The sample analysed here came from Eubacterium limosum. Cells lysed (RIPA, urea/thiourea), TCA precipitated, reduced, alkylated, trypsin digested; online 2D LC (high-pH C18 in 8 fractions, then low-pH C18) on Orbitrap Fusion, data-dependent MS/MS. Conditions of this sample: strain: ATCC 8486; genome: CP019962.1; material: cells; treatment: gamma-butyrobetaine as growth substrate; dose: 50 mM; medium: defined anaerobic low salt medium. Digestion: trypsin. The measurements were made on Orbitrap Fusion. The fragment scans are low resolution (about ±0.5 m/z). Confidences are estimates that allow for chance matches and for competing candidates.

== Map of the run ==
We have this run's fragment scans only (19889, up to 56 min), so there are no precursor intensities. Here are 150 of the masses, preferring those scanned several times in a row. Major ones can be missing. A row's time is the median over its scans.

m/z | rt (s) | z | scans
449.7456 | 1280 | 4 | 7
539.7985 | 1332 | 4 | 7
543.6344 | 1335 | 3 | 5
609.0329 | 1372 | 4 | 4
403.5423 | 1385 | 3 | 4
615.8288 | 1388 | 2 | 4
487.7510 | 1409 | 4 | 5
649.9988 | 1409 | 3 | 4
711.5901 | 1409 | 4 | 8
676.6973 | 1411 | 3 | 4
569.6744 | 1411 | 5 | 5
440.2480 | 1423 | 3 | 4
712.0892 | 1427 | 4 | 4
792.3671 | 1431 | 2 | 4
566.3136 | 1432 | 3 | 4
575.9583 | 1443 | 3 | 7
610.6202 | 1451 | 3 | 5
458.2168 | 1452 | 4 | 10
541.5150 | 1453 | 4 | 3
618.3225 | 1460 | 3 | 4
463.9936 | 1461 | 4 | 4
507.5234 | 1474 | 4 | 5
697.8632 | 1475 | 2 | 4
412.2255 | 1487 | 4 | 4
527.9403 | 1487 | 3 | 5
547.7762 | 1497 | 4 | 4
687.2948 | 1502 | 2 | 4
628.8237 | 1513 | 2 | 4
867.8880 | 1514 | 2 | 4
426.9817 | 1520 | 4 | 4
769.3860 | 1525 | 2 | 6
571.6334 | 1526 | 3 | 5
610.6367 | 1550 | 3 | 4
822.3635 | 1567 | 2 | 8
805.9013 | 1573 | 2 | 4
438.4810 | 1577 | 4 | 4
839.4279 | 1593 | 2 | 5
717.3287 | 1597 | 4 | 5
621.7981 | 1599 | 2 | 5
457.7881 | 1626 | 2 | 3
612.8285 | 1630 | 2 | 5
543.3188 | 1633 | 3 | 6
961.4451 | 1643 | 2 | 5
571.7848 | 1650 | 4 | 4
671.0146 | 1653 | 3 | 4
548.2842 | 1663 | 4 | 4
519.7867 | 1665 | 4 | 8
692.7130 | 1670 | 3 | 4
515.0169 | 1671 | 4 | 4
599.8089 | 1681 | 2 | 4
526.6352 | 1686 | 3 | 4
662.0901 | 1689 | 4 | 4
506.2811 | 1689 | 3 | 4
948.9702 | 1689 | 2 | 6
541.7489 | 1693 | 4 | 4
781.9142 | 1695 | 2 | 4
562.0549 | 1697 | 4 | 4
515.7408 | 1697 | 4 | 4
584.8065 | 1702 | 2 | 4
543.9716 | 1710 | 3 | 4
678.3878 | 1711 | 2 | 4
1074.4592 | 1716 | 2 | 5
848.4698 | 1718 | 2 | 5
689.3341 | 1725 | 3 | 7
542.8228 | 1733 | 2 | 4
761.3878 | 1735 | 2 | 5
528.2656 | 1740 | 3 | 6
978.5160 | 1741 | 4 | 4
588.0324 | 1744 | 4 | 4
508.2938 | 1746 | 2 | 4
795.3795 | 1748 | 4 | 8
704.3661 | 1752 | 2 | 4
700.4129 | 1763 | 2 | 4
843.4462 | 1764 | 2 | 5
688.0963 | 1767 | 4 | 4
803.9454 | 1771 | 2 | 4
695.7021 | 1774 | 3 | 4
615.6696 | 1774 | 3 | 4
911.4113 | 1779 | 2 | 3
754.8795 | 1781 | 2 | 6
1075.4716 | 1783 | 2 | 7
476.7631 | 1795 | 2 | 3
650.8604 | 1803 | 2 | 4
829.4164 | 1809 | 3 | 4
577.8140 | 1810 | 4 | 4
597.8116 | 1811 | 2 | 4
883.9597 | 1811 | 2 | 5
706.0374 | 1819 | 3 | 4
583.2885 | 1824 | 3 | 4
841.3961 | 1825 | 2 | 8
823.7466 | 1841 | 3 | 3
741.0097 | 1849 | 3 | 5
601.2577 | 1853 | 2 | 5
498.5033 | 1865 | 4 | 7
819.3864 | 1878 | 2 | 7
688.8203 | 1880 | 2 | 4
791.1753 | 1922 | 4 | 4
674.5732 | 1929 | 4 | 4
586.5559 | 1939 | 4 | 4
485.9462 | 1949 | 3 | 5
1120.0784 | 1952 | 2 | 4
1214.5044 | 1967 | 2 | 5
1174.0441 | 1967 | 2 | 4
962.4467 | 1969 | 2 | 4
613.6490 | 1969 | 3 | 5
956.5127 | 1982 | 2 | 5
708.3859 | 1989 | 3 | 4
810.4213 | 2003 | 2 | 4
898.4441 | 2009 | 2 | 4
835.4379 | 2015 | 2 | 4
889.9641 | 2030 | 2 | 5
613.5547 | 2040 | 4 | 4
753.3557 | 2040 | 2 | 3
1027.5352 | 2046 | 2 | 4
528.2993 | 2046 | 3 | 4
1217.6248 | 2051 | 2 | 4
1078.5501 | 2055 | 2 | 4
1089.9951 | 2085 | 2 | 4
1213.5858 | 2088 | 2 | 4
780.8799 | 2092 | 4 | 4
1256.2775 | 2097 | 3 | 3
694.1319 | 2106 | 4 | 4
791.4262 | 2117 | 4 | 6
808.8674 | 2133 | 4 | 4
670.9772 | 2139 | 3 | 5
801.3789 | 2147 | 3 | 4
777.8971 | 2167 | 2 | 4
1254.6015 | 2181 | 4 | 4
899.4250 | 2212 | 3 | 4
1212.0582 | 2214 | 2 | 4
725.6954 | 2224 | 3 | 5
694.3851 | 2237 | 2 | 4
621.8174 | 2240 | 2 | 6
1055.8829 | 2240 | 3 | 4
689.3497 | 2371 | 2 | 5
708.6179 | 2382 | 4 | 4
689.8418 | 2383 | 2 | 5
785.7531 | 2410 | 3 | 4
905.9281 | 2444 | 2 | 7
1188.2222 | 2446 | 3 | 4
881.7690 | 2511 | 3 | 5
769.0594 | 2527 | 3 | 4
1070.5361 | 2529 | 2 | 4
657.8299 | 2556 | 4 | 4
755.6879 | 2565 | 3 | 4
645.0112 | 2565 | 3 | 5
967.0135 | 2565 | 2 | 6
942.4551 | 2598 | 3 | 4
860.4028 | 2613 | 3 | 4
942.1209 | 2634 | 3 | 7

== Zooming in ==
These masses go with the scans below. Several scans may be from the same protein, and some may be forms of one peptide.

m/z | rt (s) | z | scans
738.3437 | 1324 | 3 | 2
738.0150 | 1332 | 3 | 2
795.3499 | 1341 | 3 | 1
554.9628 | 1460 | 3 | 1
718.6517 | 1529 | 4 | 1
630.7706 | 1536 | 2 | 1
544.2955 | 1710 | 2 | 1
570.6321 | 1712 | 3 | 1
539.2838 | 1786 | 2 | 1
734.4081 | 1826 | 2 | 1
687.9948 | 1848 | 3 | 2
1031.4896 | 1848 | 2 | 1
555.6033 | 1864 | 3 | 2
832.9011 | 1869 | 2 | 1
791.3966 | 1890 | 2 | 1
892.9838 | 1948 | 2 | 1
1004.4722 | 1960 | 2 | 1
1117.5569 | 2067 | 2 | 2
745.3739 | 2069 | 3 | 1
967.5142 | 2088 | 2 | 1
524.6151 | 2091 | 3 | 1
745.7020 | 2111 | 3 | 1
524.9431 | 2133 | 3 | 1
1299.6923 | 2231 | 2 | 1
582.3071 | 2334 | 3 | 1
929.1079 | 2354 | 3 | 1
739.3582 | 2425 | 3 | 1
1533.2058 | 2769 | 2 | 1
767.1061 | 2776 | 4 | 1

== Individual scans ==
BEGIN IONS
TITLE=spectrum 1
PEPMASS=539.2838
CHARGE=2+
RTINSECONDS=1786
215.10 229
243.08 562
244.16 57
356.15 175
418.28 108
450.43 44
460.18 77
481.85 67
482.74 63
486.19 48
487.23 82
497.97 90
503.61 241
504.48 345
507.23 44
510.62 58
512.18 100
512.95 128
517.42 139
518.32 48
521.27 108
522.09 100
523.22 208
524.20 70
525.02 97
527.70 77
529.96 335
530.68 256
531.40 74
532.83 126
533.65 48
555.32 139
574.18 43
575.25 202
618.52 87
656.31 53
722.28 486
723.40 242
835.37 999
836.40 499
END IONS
Proposed sequence: IEIFDDAVR
Assignment confidence: secure
Ions assigned: 835.37 [y7], 243.08 [b2], 836.40 [y7 13C], 722.28 [y6], 529.96 [prec-H2O²⁺], 723.40 [y6 13C], 215.10 [a2], 575.25 [y5], 356.15 [b3], 418.28 [y7²⁺], 460.18 [y4], 486.19 [b4-NH3]

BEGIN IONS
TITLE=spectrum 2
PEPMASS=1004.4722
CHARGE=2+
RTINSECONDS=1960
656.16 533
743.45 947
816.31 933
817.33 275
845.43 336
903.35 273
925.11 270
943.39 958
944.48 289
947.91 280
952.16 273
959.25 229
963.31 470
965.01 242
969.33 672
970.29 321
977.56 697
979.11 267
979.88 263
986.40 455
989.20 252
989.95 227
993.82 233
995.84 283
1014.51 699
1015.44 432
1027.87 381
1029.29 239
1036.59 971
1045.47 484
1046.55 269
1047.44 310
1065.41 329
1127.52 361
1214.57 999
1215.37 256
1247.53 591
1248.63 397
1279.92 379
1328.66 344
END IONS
Proposed sequence: TTGYEEISLASLSSGDYSK
Assignment confidence: probable
Ions assigned: 1214.57 [y12], 943.39 [y9], 743.45 [y7], 1014.51 [y10], 656.16 [y6], 1015.44 [y10 13C], 1127.52 [y11], 1065.41 [b10], 944.48 [y9 13C], 903.35 [y17²⁺]

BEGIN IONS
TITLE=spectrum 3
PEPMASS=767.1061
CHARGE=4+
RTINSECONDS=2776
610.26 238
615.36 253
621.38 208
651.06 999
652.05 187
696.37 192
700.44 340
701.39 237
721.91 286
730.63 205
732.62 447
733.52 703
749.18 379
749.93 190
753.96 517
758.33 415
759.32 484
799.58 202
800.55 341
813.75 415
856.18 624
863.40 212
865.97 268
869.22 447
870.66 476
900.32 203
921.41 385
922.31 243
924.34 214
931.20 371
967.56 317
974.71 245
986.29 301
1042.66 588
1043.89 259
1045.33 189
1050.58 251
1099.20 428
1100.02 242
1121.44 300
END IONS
Proposed sequence: VAVSAEGDDEQQAVDTLIELIDSGFGEEE
Assignment confidence: uncertain
Ions assigned: 1042.66 [b20²⁺], 869.22 [y8], 1099.20 [b21²⁺], 758.33 [b15²⁺], 921.41 [b18²⁺], 700.44 [b14²⁺], 986.29 [b19²⁺], 610.26 [y5], 799.58 [b16-H2O²⁺]

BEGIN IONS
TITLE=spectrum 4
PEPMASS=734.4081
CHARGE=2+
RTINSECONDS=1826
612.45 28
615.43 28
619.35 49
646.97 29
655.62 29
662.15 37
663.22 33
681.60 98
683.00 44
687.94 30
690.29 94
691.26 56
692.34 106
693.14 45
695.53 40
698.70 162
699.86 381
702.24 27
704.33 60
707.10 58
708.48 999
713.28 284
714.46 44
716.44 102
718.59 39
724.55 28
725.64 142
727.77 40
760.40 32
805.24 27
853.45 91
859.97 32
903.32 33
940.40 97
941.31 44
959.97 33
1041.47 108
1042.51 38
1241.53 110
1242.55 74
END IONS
Proposed sequence: IISLTSYANSSLAK
Assignment confidence: favoured
Lower-ranked matches: IISLTSFSNSSLAK (outside chance)
More than one sequence is compatible with the scan.
Ions assigned (first sequence): 725.64 [prec-H2O²⁺], 1241.53 [y12], 1041.47 [y10], 940.40 [y9], 690.29 [y7], 853.45 [y8], 1242.55 [y12 13C], 619.35 [y6], 941.31 [y9 13C], 1042.51 [y10 13C], 760.40 [b7-H2O], 615.43 [b6]

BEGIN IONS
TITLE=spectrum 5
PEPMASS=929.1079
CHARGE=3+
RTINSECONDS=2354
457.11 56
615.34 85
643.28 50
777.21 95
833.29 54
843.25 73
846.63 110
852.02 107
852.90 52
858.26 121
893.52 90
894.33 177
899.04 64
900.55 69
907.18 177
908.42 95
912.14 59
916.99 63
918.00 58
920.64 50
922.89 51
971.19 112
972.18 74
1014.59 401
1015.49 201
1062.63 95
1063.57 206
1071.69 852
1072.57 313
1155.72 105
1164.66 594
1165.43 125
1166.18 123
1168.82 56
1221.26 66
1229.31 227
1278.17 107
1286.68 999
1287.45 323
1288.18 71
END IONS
Proposed sequence: VIDEWNSQEFDAIAAEVSENFKDK at M+1
Assignment confidence: probable
Ions assigned: 1286.68 [y22²⁺], 1071.69 [y19²⁺], 1164.66 [y20²⁺], 1014.59 [y18²⁺], 1229.31 [y21²⁺], 907.18 [y16²⁺], 858.26 [y22³⁺], 971.19 [y17²⁺], 1155.72 [y20-H2O²⁺], 1062.63 [y19-H2O²⁺], 615.34 [a5], 457.11 [b4], 922.89 [prec-H2O³⁺], 643.28 [b5]

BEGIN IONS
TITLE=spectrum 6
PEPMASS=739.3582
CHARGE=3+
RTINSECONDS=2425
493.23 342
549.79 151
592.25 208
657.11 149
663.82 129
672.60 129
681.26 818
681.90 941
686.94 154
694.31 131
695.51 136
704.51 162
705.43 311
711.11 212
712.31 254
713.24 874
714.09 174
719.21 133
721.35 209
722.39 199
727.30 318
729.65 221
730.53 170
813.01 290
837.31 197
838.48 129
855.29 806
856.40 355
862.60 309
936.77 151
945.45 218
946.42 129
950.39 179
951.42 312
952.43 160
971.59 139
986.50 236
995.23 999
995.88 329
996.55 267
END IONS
Proposed sequence: YTDFSQIPEDWELVFAQK
Assignment confidence: probable
Ions assigned: 681.26 [y11²⁺], 855.29 [b7], 856.40 [b7 13C], 493.23 [y4], 705.43 [y6], 862.60 [b14²⁺], 813.01 [b13²⁺], 592.25 [y5], 837.31 [b7-H2O], 971.59 [b16²⁺], 838.48 [b7-H2O 13C]

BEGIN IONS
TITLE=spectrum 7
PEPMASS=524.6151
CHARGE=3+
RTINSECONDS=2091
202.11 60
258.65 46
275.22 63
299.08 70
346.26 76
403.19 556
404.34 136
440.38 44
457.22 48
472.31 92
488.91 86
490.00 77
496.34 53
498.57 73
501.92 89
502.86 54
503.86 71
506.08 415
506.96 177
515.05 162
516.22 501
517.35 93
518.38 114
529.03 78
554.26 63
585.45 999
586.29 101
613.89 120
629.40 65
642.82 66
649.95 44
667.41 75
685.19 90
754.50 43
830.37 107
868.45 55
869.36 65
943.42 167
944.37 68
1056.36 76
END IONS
Proposed sequence: SAEENGIELIIGAAGK
Assignment confidence: probable
Ions assigned: 585.45 [b11²⁺], 403.19 [y5], 516.22 [y6], 943.42 [b9], 404.34 [y5 13C], 613.89 [b12²⁺], 830.37 [b8], 517.35 [y6 13C], 472.31 [b9²⁺], 685.19 [b14²⁺], 529.03 [b10²⁺], 346.26 [y4], 1056.36 [b10], 944.37 [b9 13C], 642.82 [y13²⁺], 629.40 [y7], 275.22 [y3], 202.11 [y5²⁺], 258.65 [y6²⁺]

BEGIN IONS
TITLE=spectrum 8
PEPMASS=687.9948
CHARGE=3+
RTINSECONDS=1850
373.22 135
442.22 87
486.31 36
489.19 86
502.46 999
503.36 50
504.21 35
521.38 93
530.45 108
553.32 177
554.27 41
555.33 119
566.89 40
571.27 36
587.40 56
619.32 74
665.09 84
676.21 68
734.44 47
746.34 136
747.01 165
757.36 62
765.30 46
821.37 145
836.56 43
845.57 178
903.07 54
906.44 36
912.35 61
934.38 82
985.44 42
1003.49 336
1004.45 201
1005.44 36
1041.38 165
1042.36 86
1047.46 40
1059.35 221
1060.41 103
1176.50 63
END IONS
Proposed sequence: EKDPTPDFEPGDFTLPEK
Assignment confidence: secure
Ions assigned: 502.46 [y9²⁺], 1003.49 [y9], 1059.35 [b9], 1004.45 [y9 13C], 845.57 [y15²⁺ or b15²⁺], 553.32 [b5-H2O], 1041.38 [b9-H2O], 746.34 [y13²⁺], 373.22 [y3 or b3], 530.45 [b9²⁺], 1060.41 [b9 13C], 521.38 [b9-H2O²⁺], 442.22 [a4], 1042.36 [b9-H2O 13C], 665.09 [b12²⁺], 912.35 [b8-H2O], 587.40 [y5], 903.07 [y16²⁺], 734.44 [y6], 765.30 [b7-H2O], 985.44 [y9-H2O], 566.89 [y10²⁺], 571.27 [b5], 906.44 [y8], 486.31 [y4]

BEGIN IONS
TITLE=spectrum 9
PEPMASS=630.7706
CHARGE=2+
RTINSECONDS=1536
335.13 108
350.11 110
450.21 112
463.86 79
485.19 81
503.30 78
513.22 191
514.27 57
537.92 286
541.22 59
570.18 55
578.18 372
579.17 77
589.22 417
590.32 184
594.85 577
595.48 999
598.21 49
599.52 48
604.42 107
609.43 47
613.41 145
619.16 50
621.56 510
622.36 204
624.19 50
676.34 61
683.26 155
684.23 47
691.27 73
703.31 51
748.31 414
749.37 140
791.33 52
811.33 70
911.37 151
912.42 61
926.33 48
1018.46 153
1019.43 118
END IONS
Proposed sequence: ADYYGIQDC(cam)R
Assignment confidence: secure
Ions assigned: 595.48 [y9²⁺], 621.56 [prec-H2O²⁺], 748.31 [y6], 578.18 [y4], 537.92 [y8²⁺], 513.22 [b4], 683.26 [b6], 911.37 [y7], 749.37 [y6 13C], 450.21 [y3], 350.11 [b3], 335.13 [y2], 485.19 [a4], 579.17 [y4 13C], 691.27 [y5], 811.33 [b7], 912.42 [y7 13C], 514.27 [b4 13C], 570.18 [b5], 926.33 [b8], 684.23 [b6 13C]

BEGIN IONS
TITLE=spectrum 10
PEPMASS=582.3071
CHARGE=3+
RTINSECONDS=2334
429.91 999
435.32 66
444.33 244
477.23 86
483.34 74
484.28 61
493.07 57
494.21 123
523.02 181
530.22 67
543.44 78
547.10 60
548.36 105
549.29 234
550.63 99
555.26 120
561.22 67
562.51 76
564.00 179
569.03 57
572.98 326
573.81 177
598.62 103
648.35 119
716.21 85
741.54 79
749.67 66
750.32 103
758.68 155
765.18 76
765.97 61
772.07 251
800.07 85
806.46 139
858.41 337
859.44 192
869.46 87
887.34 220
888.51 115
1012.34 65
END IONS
Proposed sequence: SDILTDIEPLVC(cam)EIK
Assignment confidence: secure
Ions assigned: 429.91 [y7²⁺], 858.41 [y7], 772.07 [y13²⁺], 444.33 [b8²⁺], 549.29 [y4], 887.34 [b8], 859.44 [y7 13C], 494.21 [y8²⁺], 648.35 [y5], 888.51 [b8 13C], 550.63 [y9²⁺], 869.46 [b8-H2O], 800.07 [b14²⁺], 530.22 [b5], 435.32 [b8-H2O²⁺], 493.07 [b9²⁺]

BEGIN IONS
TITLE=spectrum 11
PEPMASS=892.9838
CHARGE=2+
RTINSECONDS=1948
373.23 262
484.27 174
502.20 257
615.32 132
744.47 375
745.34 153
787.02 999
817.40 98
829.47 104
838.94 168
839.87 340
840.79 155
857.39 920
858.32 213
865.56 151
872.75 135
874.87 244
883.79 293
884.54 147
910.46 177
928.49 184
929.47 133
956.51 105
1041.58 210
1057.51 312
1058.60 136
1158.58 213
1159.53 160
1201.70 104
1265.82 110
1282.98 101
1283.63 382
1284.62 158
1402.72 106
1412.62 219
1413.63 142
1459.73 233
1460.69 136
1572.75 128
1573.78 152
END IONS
Proposed sequence: IVIGDETTVIELEPEK
Assignment confidence: secure
Ions assigned: 787.02 [y14²⁺], 857.39 [y7], 1283.63 [b12], 744.47 [y6], 1057.51 [y9], 883.79 [prec-H2O²⁺], 373.23 [y3], 502.20 [y4], 1459.73 [y13], 1412.62 [b13], 1158.58 [y10], 858.32 [y7 13C], 1041.58 [b10], 928.49 [b9], 910.46 [b9-H2O], 484.27 [y4-H2O], 1159.53 [y10 13C], 1284.62 [b12 13C], 745.34 [y6 13C], 1573.78 [y14 13C], 1413.63 [b13 13C], 1460.69 [y13 13C], 1058.60 [y9 13C], 929.47 [b9 13C], 615.32 [y5], 1572.75 [y14], 1402.72 [y12], 956.51 [y8], 829.47 [b8]

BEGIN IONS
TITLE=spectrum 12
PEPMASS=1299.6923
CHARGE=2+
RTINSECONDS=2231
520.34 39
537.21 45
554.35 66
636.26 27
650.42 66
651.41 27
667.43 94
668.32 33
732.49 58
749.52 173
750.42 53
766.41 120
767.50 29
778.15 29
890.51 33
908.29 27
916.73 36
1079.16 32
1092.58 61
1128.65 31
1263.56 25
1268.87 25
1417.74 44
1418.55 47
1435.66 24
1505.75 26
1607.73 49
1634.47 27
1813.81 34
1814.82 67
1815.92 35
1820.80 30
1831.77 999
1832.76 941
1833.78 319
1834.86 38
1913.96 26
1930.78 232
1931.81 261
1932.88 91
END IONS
Proposed sequence: NNLVLIVPQGNTEITTIEDLGTDK at M+1
Assignment confidence: probable
Ions assigned: 1831.77 [y17], 1832.76 [y17 13C], 1931.81 [y18 13C], 1930.78 [y18], 749.52 [b7-NH3], 766.41 [b7], 667.43 [b6], 1814.82 [y17-NH3], 554.35 [b5], 650.42 [b6-NH3], 1092.58 [y10], 750.42 [b7-NH3 13C], 1418.55 [y13-NH3], 537.21 [b5-NH3], 1417.74 [y13-H2O], 916.73 [y17²⁺], 1815.92 [y17-NH3 13C], 1813.81 [y17-H2O], 668.32 [b6 13C], 890.51 [y8], 1079.16 [y20²⁺], 1128.65 [y21²⁺], 1820.80 [b17], 767.50 [b7 13C], 651.41 [b6-NH3 13C], 1505.75 [b14], 1913.96 [y18-NH3], 1263.56 [b12], 1435.66 [y13]

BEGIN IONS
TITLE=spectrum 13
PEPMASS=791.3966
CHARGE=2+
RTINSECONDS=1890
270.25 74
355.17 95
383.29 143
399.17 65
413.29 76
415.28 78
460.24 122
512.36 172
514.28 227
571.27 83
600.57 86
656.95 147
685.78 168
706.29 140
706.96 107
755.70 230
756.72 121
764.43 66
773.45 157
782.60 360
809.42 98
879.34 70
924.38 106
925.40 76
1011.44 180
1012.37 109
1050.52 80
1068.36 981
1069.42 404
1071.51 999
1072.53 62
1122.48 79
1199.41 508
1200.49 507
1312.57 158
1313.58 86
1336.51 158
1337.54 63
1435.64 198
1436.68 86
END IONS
Proposed sequence: VAVIMGSDSDFDVVK
Assignment confidence: secure
Ions assigned: 1068.36 [y10], 1199.41 [y11], 1069.42 [y10 13C], 782.60 [prec-H2O²⁺], 514.28 [b5], 1435.64 [b14], 1011.44 [y9], 1312.57 [y12], 1336.51 [b13], 773.45 [b8], 656.95 [y12²⁺], 383.29 [b4], 706.29 [y13²⁺], 460.24 [y4], 1012.37 [y9 13C], 924.38 [y8], 809.42 [y7], 355.17 [a4], 600.57 [y11²⁺], 1313.58 [y12 13C], 1436.68 [b14 13C], 571.27 [b6], 1050.52 [y10-H2O], 1122.48 [b11], 925.40 [y8 13C], 270.25 [b3], 1337.54 [b13 13C]

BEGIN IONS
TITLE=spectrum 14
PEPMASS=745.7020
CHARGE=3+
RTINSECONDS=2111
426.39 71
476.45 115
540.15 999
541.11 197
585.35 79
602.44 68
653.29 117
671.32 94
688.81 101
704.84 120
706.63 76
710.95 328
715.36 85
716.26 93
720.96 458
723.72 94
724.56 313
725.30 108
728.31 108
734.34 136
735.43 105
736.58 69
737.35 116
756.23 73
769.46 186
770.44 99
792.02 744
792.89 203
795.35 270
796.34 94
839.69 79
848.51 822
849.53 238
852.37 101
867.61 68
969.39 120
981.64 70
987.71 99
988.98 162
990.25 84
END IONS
Proposed sequence: VC(cam)PVEAITVEN(deam)NLAAIDYDK
Assignment confidence: uncertain
Lower-ranked matches: VC(cam)PVEAITVENN(deam)LAAIDYDK (uncertain)
The peaks do not settle the modification site.
Ions assigned (first sequence): 540.15 [y4], 848.51 [b16²⁺], 792.02 [b15²⁺], 720.96 [b13²⁺], 724.56 [y6], 795.35 [y7], 541.11 [y4 13C], 769.46 [b7], 988.98 [y18²⁺], 734.34 [y13²⁺], 969.39 [b9], 653.29 [y5], 852.37 [b8-H2O], 770.44 [b7 13C], 987.71 [b18²⁺], 796.34 [y7 13C], 585.35 [b5], 756.23 [b14²⁺]

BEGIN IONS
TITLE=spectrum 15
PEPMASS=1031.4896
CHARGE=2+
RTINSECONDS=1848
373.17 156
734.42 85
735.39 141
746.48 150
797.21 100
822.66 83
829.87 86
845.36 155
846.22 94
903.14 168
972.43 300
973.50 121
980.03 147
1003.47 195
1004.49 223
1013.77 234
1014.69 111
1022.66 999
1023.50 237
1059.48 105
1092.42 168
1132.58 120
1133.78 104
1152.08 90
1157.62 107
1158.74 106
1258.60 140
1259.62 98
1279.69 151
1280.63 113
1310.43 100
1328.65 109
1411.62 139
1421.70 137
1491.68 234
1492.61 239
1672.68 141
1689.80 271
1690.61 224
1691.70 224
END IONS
Same neutral mass as scan 8, at another charge and at about the same time. The peaks in common include that scan's b9, y6, y9, y13²⁺ and y16²⁺.
Proposed sequence: EKDPTPDFEPGDFTLPEK
Assignment confidence: secure
Ions assigned: 1022.66 [prec-H2O²⁺], 1689.80 [y15 or b15], 1492.61 [y13 13C], 1491.68 [y13], 1003.47 [y9], 903.14 [y16²⁺], 373.17 [b3 or y3], 845.36 [y15²⁺ or b15²⁺], 1279.69 [y11], 746.48 [y13²⁺], 1672.68 [b15-NH3 or y15-NH3], 1132.58 [y10], 1280.63 [y11 13C], 1328.65 [b12], 1059.48 [b9], 797.21 [y14²⁺], 734.42 [y6]

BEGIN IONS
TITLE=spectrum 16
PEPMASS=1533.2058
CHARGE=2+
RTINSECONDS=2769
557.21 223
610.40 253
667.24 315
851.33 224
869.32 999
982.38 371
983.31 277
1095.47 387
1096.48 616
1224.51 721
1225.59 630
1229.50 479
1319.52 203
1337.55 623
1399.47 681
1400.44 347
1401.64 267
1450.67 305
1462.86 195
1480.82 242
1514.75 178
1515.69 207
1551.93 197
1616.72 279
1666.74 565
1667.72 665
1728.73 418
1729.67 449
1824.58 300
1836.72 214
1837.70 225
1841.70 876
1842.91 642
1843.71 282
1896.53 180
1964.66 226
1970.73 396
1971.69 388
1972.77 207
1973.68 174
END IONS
Proposed sequence: VAVSAEGDDEQQAVDTLIELIDSGFGEEE
Assignment confidence: probable
Ions assigned: 869.32 [y8], 1224.51 [y11], 1399.47 [b14], 1667.72 [y15 13C], 1225.59 [y11 13C], 1337.55 [y12], 1666.74 [y15], 1229.50 [b12], 1729.67 [b17 13C], 1728.73 [b17], 1095.47 [y10], 982.38 [y9], 1400.44 [b14 13C], 667.24 [y6], 1450.67 [y13], 983.31 [y9 13C], 610.40 [y5], 1837.70 [y17 13C], 851.33 [y8-H2O], 557.21 [b6], 1836.72 [y17], 1515.69 [b15 13C], 1319.52 [y12-H2O], 1514.75 [b15]

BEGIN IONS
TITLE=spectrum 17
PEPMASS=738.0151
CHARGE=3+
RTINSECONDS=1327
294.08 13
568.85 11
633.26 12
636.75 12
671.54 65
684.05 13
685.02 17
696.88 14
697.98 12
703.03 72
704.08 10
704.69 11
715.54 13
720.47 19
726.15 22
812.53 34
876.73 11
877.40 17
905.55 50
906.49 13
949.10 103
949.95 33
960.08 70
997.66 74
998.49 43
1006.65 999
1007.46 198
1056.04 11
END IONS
Proposed sequence: TVDSGEEQTENEKDKVEFK
Assignment confidence: secure
Ions assigned: 1006.65 [y17²⁺], 949.10 [y16²⁺], 997.66 [y17-H2O²⁺], 960.08 [b17²⁺], 671.54 [y17³⁺], 905.55 [y15²⁺], 812.53 [y13²⁺]

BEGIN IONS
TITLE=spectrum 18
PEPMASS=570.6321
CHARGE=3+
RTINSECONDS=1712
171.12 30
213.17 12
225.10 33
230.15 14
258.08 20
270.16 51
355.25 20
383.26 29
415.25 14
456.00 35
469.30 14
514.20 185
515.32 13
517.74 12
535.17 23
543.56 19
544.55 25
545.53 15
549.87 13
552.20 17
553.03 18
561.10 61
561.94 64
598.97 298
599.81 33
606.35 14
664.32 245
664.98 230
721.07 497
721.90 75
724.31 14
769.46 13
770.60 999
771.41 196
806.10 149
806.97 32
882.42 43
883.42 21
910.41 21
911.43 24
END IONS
Against scan 13, this peptide measures about 128.10 Da heavier. Recurring here: scan 13's b3, b4 and b5. Shifted by that mass, divided by the ion's charge: that scan's y11²⁺ to 664.32 (y12²⁺ here), y12²⁺ to 721.07 (y13²⁺ here), y13²⁺ to 770.60 (y14²⁺ here).
Proposed sequence: VAVIMGSDSDFDVVKK
Assignment confidence: probable
Ions assigned: 770.60 [y14²⁺], 721.07 [y13²⁺], 598.97 [y11²⁺], 664.32 [y12²⁺], 514.20 [b5], 806.10 [y15²⁺], 270.16 [b3], 171.12 [b2], 383.26 [b4], 515.32 [b5 13C]

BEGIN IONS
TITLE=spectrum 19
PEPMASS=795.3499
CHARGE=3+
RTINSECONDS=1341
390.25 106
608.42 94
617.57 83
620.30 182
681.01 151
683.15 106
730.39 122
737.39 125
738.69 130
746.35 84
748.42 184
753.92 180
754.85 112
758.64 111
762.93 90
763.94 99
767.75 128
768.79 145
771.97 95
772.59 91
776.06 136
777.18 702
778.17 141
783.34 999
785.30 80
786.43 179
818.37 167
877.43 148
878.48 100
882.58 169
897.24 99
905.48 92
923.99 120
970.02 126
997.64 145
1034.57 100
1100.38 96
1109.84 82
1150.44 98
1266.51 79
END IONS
Proposed sequence: ESVEESEKTVDSGEEQTENEK at M+1
Assignment confidence: probable
Ions assigned: 748.42 [y6], 620.30 [y5], 753.92 [b14²⁺], 882.58 [b16²⁺], 818.37 [b15²⁺], 877.43 [y7], 997.64 [b18²⁺], 970.02 [y17²⁺], 730.39 [y6-H2O], 923.99 [b17-H2O²⁺], 390.25 [y3], 683.15 [y12²⁺], 878.48 [y7 13C], 1034.57 [y18²⁺], 1150.44 [y10], 608.42 [b11-H2O²⁺], 905.48 [y16²⁺], 617.57 [b11²⁺]

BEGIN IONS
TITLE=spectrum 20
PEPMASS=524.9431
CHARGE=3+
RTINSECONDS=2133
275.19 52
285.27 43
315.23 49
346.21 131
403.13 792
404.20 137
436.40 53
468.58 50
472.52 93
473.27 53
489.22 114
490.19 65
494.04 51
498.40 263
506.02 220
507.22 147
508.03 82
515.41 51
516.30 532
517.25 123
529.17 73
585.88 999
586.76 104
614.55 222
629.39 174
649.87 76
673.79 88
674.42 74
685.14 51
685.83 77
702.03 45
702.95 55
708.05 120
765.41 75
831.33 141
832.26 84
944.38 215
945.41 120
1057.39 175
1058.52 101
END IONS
Compared with scan 7, this peptide measures about 0.98 Da heavier. Shared peaks include scan 7's b10²⁺, b11²⁺, y3, y4, y5, y6 and y7.
Proposed sequence: SAEEN(deam)GIELIIGAAGK
Assignment confidence: probable
Ions assigned: 585.88 [b11²⁺], 403.13 [y5], 516.30 [y6], 614.55 [b12²⁺], 944.38 [b9], 1057.39 [b10], 629.39 [y7], 831.33 [b8], 404.20 [y5 13C], 346.21 [y4], 517.25 [y6 13C], 708.05 [y14²⁺], 945.41 [b9 13C], 1058.52 [b10 13C], 832.26 [b8 13C], 685.83 [b14²⁺], 649.87 [b13²⁺], 529.17 [b10²⁺], 436.40 [y9²⁺], 275.19 [y3], 315.23 [y7²⁺]

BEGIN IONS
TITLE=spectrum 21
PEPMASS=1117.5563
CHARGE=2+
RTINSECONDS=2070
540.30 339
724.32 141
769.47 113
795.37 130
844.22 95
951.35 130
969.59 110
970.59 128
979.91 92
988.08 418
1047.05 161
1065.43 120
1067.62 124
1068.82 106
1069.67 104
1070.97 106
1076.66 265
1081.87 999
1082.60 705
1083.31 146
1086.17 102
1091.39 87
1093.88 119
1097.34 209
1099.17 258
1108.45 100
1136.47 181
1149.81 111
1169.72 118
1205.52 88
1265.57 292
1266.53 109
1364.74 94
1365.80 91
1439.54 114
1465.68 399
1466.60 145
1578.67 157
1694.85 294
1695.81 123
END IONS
Proposed sequence: VC(cam)PVEAITVENNLAAIDYDK
Assignment confidence: secure
Ions assigned: 988.08 [y18²⁺], 1465.68 [y13], 540.30 [y4], 1694.85 [b16], 1265.57 [y11], 1136.47 [y10], 1578.67 [y14], 1466.60 [y13 13C], 724.32 [y6], 951.35 [b9-H2O], 795.37 [y7], 1695.81 [b16 13C], 769.47 [b7], 969.59 [b9], 1266.53 [y11 13C], 1108.45 [prec-H2O²⁺], 1364.74 [y12], 1365.80 [y12 13C]

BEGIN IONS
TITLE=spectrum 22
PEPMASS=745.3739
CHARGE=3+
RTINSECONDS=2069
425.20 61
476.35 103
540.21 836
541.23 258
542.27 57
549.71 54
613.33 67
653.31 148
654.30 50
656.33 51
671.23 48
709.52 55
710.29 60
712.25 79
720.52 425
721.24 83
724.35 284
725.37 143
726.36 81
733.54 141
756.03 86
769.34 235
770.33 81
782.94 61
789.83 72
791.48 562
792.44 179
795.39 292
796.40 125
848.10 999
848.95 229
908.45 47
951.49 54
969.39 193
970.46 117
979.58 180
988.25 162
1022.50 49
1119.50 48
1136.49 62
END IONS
The same neutral mass as scan 21, at another charge and at about the same time. The peaks in common include that scan's b7, b9, y4, y6, y7, y10 and y18²⁺.
Proposed sequence: VC(cam)PVEAITVENNLAAIDYDK
Assignment confidence: secure
Ions assigned: 848.10 [b16²⁺], 540.21 [y4], 791.48 [b15²⁺], 720.52 [b13²⁺], 795.39 [y7], 724.35 [y6], 541.23 [y4 13C], 769.34 [b7], 969.39 [b9], 988.25 [y18²⁺], 653.31 [y5], 725.37 [y6 13C], 733.54 [y13²⁺], 796.40 [y7 13C], 970.46 [b9 13C], 756.03 [b14²⁺], 770.33 [b7 13C], 789.83 [y14²⁺], 1136.49 [y10], 425.20 [y3], 951.49 [b9-H2O], 549.71 [b10²⁺], 656.33 [b6], 654.30 [y5 13C], 1022.50 [y9], 1119.50 [y10-NH3], 908.45 [y8]

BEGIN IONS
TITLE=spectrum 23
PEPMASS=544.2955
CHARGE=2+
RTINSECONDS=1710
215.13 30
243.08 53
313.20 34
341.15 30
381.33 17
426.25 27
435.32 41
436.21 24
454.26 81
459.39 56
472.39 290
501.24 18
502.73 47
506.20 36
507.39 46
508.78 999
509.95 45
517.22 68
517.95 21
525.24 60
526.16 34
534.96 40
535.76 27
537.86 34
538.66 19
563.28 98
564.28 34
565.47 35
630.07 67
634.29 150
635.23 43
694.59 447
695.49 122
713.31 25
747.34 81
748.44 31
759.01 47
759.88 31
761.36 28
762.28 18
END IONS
Proposed sequence: SGPVIAGMLDK
Assignment confidence: secure
Ions assigned: 472.39 [y9²⁺], 634.29 [y6], 563.28 [y5], 747.34 [y7], 454.26 [b5], 525.24 [b6], 635.23 [y6 13C], 506.20 [y4], 313.20 [a4], 748.44 [y7 13C], 341.15 [b4], 426.25 [a5], 713.31 [b8]

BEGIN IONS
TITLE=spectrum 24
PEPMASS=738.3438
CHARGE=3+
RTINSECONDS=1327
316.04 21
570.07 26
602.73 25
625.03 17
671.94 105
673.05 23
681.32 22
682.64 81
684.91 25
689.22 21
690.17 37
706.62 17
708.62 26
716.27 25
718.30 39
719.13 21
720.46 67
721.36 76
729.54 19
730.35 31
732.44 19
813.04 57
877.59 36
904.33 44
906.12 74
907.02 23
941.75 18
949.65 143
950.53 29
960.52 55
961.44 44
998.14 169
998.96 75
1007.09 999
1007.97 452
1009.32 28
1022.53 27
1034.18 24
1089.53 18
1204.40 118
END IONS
Against scan 17, the neutral mass is about 0.99 Da heavier. Recurring here: scan 17's b17²⁺, y17²⁺ and y17³⁺.
Proposed sequence: TVDSGEEQTEN(deam)EKDKVEFK
Assignment confidence: favoured
Lower-ranked matches: TVDSGEEQ(deam)TENEKDKVEFK (outside chance)
The peaks do not settle the modification site.
Ions assigned (first sequence): 1007.09 [y17²⁺], 998.14 [y17-H2O²⁺], 949.65 [y16²⁺], 671.94 [y17³⁺], 906.12 [y15²⁺], 813.04 [y13²⁺], 960.52 [b17²⁺], 718.30 [b7], 877.59 [y14²⁺], 1022.53 [y8], 1034.18 [b18²⁺], 719.13 [b7 13C], 316.04 [b3]

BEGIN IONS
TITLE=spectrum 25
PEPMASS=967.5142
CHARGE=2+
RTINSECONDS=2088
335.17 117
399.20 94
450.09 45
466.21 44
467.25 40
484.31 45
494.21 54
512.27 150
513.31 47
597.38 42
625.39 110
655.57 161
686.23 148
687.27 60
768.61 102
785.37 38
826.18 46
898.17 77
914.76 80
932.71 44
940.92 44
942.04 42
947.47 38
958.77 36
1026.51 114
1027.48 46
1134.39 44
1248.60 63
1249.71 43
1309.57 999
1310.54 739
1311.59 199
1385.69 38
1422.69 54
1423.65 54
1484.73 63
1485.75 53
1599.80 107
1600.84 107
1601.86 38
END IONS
Proposed sequence: GIIDLIPADQLVHVDC(cam)R
Assignment confidence: secure
Ions assigned: 1309.57 [y11], 1310.54 [y11 13C], 655.57 [y11²⁺], 512.27 [b5], 686.23 [y5], 335.17 [y2], 1026.51 [y8], 625.39 [b6], 1599.80 [b15], 1600.84 [b15 13C], 768.61 [y13²⁺], 399.20 [b4], 1484.73 [b14], 1248.60 [b12], 687.27 [y5 13C], 494.21 [b5-H2O], 1422.69 [y12], 1423.65 [y12 13C], 1485.75 [b14 13C], 513.31 [b5 13C], 1027.48 [y8 13C], 484.31 [a5], 450.09 [y3], 1249.71 [b12 13C], 597.38 [a6], 1385.69 [b13], 785.37 [y6]

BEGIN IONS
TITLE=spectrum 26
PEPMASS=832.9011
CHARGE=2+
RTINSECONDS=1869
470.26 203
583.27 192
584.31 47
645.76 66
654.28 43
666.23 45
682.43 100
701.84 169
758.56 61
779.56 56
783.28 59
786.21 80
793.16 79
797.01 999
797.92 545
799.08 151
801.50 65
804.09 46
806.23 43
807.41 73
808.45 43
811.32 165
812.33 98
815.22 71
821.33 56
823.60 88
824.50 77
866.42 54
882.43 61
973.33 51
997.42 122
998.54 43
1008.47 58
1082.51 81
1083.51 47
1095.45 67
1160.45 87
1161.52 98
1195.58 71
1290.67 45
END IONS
Proposed sequence: FDIEYDAEVISAHR
Assignment confidence: secure
Ions assigned: 470.26 [y4], 583.27 [y5], 701.84 [y12²⁺], 811.32 [y7], 997.42 [y9], 682.43 [y6], 812.33 [y7 13C], 823.60 [prec-H2O²⁺], 1160.45 [y10], 1082.51 [b9], 1195.58 [b10], 882.43 [y8], 783.28 [b6], 584.31 [y5 13C], 1083.51 [b9 13C], 998.54 [y9 13C]

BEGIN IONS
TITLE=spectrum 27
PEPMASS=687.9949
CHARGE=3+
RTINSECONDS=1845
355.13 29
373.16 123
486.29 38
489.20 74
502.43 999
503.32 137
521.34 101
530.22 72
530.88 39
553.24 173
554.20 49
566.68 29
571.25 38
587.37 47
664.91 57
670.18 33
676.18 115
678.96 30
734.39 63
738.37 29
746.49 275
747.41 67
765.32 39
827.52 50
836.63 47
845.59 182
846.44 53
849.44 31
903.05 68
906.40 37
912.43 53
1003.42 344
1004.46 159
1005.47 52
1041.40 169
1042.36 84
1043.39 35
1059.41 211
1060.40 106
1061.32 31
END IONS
Same precursor as scan 8 and at about the same time. Recurring here: scan 8's y5, y6, y8, y9, y9²⁺, y10²⁺, y13²⁺ and y16²⁺.
Proposed sequence: EKDPTPDFEPGDFTLPEK
Assignment confidence: secure
Ions assigned: 502.43 [y9²⁺], 1003.42 [y9], 746.49 [y13²⁺], 1059.41 [b9], 845.59 [y15²⁺ or b15²⁺], 553.24 [b5-H2O], 1041.40 [b9-H2O], 1004.46 [y9 13C], 373.16 [y3 or b3], 1060.40 [b9 13C], 521.34 [b9-H2O²⁺], 1042.36 [b9-H2O 13C], 530.22 [b9²⁺], 903.05 [y16²⁺], 734.39 [y6], 664.91 [b12²⁺], 912.43 [b8-H2O], 587.37 [y5], 765.32 [b7-H2O], 571.25 [b5], 486.29 [y4], 906.40 [y8], 849.44 [y7], 738.37 [b13²⁺], 566.68 [y10²⁺]

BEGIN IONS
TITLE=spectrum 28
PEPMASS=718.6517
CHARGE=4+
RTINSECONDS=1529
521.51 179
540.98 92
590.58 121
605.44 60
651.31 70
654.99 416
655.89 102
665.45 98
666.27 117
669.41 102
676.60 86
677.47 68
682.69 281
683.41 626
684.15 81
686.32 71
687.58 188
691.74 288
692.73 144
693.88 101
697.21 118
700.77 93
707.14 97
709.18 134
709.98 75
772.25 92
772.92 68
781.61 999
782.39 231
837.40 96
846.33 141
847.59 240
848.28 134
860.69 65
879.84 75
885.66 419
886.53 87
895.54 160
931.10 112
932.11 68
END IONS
Proposed sequence: unassigned

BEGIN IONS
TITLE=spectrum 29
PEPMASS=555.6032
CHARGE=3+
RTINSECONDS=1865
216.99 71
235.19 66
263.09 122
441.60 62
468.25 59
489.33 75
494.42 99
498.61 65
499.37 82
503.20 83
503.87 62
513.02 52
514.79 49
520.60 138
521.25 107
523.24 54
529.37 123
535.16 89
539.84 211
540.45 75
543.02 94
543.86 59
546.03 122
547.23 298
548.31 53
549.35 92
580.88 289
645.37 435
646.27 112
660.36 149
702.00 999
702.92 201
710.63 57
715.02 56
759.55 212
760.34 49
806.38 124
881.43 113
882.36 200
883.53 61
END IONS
Proposed sequence: FDIEYDAEVISAHR
Assignment confidence: secure
Ions assigned: 702.00 [y12²⁺], 645.37 [y11²⁺], 580.88 [y10²⁺], 759.55 [y13²⁺], 882.36 [y8], 263.09 [b2], 499.37 [y9²⁺], 235.19 [a2], 441.60 [y8²⁺], 883.53 [y8 13C]

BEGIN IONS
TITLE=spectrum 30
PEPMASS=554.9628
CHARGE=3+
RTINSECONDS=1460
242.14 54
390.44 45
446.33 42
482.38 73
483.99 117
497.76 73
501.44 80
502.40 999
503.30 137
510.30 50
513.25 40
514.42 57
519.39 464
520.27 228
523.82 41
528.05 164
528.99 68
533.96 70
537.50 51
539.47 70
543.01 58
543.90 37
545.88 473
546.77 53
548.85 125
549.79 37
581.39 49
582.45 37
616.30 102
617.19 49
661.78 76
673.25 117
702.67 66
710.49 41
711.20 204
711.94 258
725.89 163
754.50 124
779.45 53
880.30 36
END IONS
Proposed sequence: IKPGSADQSYGIEVAK
Assignment confidence: probable
Ions assigned: 711.20 [y14²⁺], 616.30 [y6], 497.76 [y9²⁺], 242.14 [b2], 617.19 [y6 13C], 446.33 [y4]

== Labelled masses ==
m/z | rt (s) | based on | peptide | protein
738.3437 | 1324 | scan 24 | TVDSGEEQTEN(deam)EKDKVEFK (site uncertain) | rnfB
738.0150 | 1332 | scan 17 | TVDSGEEQTENEKDKVEFK | rnfB
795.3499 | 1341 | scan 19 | ESVEESEKTVDSGEEQTENEK at M+1 | rnfB
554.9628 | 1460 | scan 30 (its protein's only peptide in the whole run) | IKPGSADQSYGIEVAK | mutS (rests on one peptide)
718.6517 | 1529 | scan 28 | not assigned | -
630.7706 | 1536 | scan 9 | ADYYGIQDC(cam)R | rnfB
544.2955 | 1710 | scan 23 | SGPVIAGMLDK | Molybdenum cofactor biosynthesis protein (A0AAC9W510)
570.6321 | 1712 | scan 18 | VAVIMGSDSDFDVVKK | purE
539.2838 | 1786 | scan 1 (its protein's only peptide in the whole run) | IEIFDDAVR | Uroporphyrinogen decarboxylase (URO-D) domain-containing protein (A0AAC9QV62) (rests on one peptide)
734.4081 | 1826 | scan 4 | IISLTSYANSSLAK (uncertain) | MurR/RpiR family transcriptional regulator (A0AAC9QS00), if the peptide is right
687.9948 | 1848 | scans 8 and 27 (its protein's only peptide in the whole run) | EKDPTPDFEPGDFTLPEK | BCCT family transporter (A0ABT5UVC4) (rests on one peptide)
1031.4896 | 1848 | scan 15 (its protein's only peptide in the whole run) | EKDPTPDFEPGDFTLPEK | BCCT family transporter (A0ABT5UVC4) (rests on one peptide)
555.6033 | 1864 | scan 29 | FDIEYDAEVISAHR | purE
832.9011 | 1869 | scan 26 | FDIEYDAEVISAHR | purE
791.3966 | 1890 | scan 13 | VAVIMGSDSDFDVVK | purE
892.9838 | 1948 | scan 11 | IVIGDETTVIELEPEK | rnfB
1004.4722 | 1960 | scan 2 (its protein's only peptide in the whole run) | TTGYEEISLASLSSGDYSK | TIGR03960 family B12-binding radical SAM protein (A0ABT5UPC8) (rests on one peptide)
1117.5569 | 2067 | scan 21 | VC(cam)PVEAITVENNLAAIDYDK | rnfB
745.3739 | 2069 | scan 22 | VC(cam)PVEAITVENNLAAIDYDK | rnfB
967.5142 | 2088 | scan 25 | GIIDLIPADQLVHVDC(cam)R | rnfB
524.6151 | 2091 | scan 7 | SAEENGIELIIGAAGK | purE
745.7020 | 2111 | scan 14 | VC(cam)PVEAITVEN(deam)NLAAIDYDK (site uncertain) | rnfB
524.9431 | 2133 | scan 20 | SAEEN(deam)GIELIIGAAGK | purE
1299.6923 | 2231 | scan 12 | NNLVLIVPQGNTEITTIEDLGTDK at M+1 | modA
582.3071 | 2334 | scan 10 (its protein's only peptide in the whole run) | SDILTDIEPLVC(cam)EIK | hydF (rests on one peptide)
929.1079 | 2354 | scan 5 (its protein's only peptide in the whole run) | VIDEWNSQEFDAIAAEVSENFKDK at M+1 | DUF3887 domain-containing protein (A0A6N3FXK0) (rests on one peptide)
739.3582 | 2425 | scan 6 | YTDFSQIPEDWELVFAQK | NAD(P)-dependent oxidoreductase (A0ABT5UIZ1)
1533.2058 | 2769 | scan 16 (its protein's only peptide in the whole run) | VAVSAEGDDEQQAVDTLIELIDSGFGEEE | Phosphocarrier protein HPr (A0AAC9W282) (rests on one peptide)
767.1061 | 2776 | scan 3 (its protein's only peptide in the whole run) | VAVSAEGDDEQQAVDTLIELIDSGFGEEE (uncertain) | Phosphocarrier protein HPr (A0AAC9W282), if the peptide is right (rests on one peptide)

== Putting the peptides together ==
- Scans 7, 13, 18, 20, 26 and 29: 4 peptides of N5-carboxyaminoimidazole ribonucleotide mutase (purE, A0A0U3EGU2). These scans cover residues 4-19, 27-40 and 51-66 of its 164 residues.
- Scans 9, 11, 14, 17, 19, 21, 22, 24 and 25: 6 peptides of Ion-translocating oxidoreductase complex subunit B (rnfB, A0AAC9QY06). These scans cover residues 117-126, 185-201, 226-245, 267-282 and 316-342 of its 347 residues.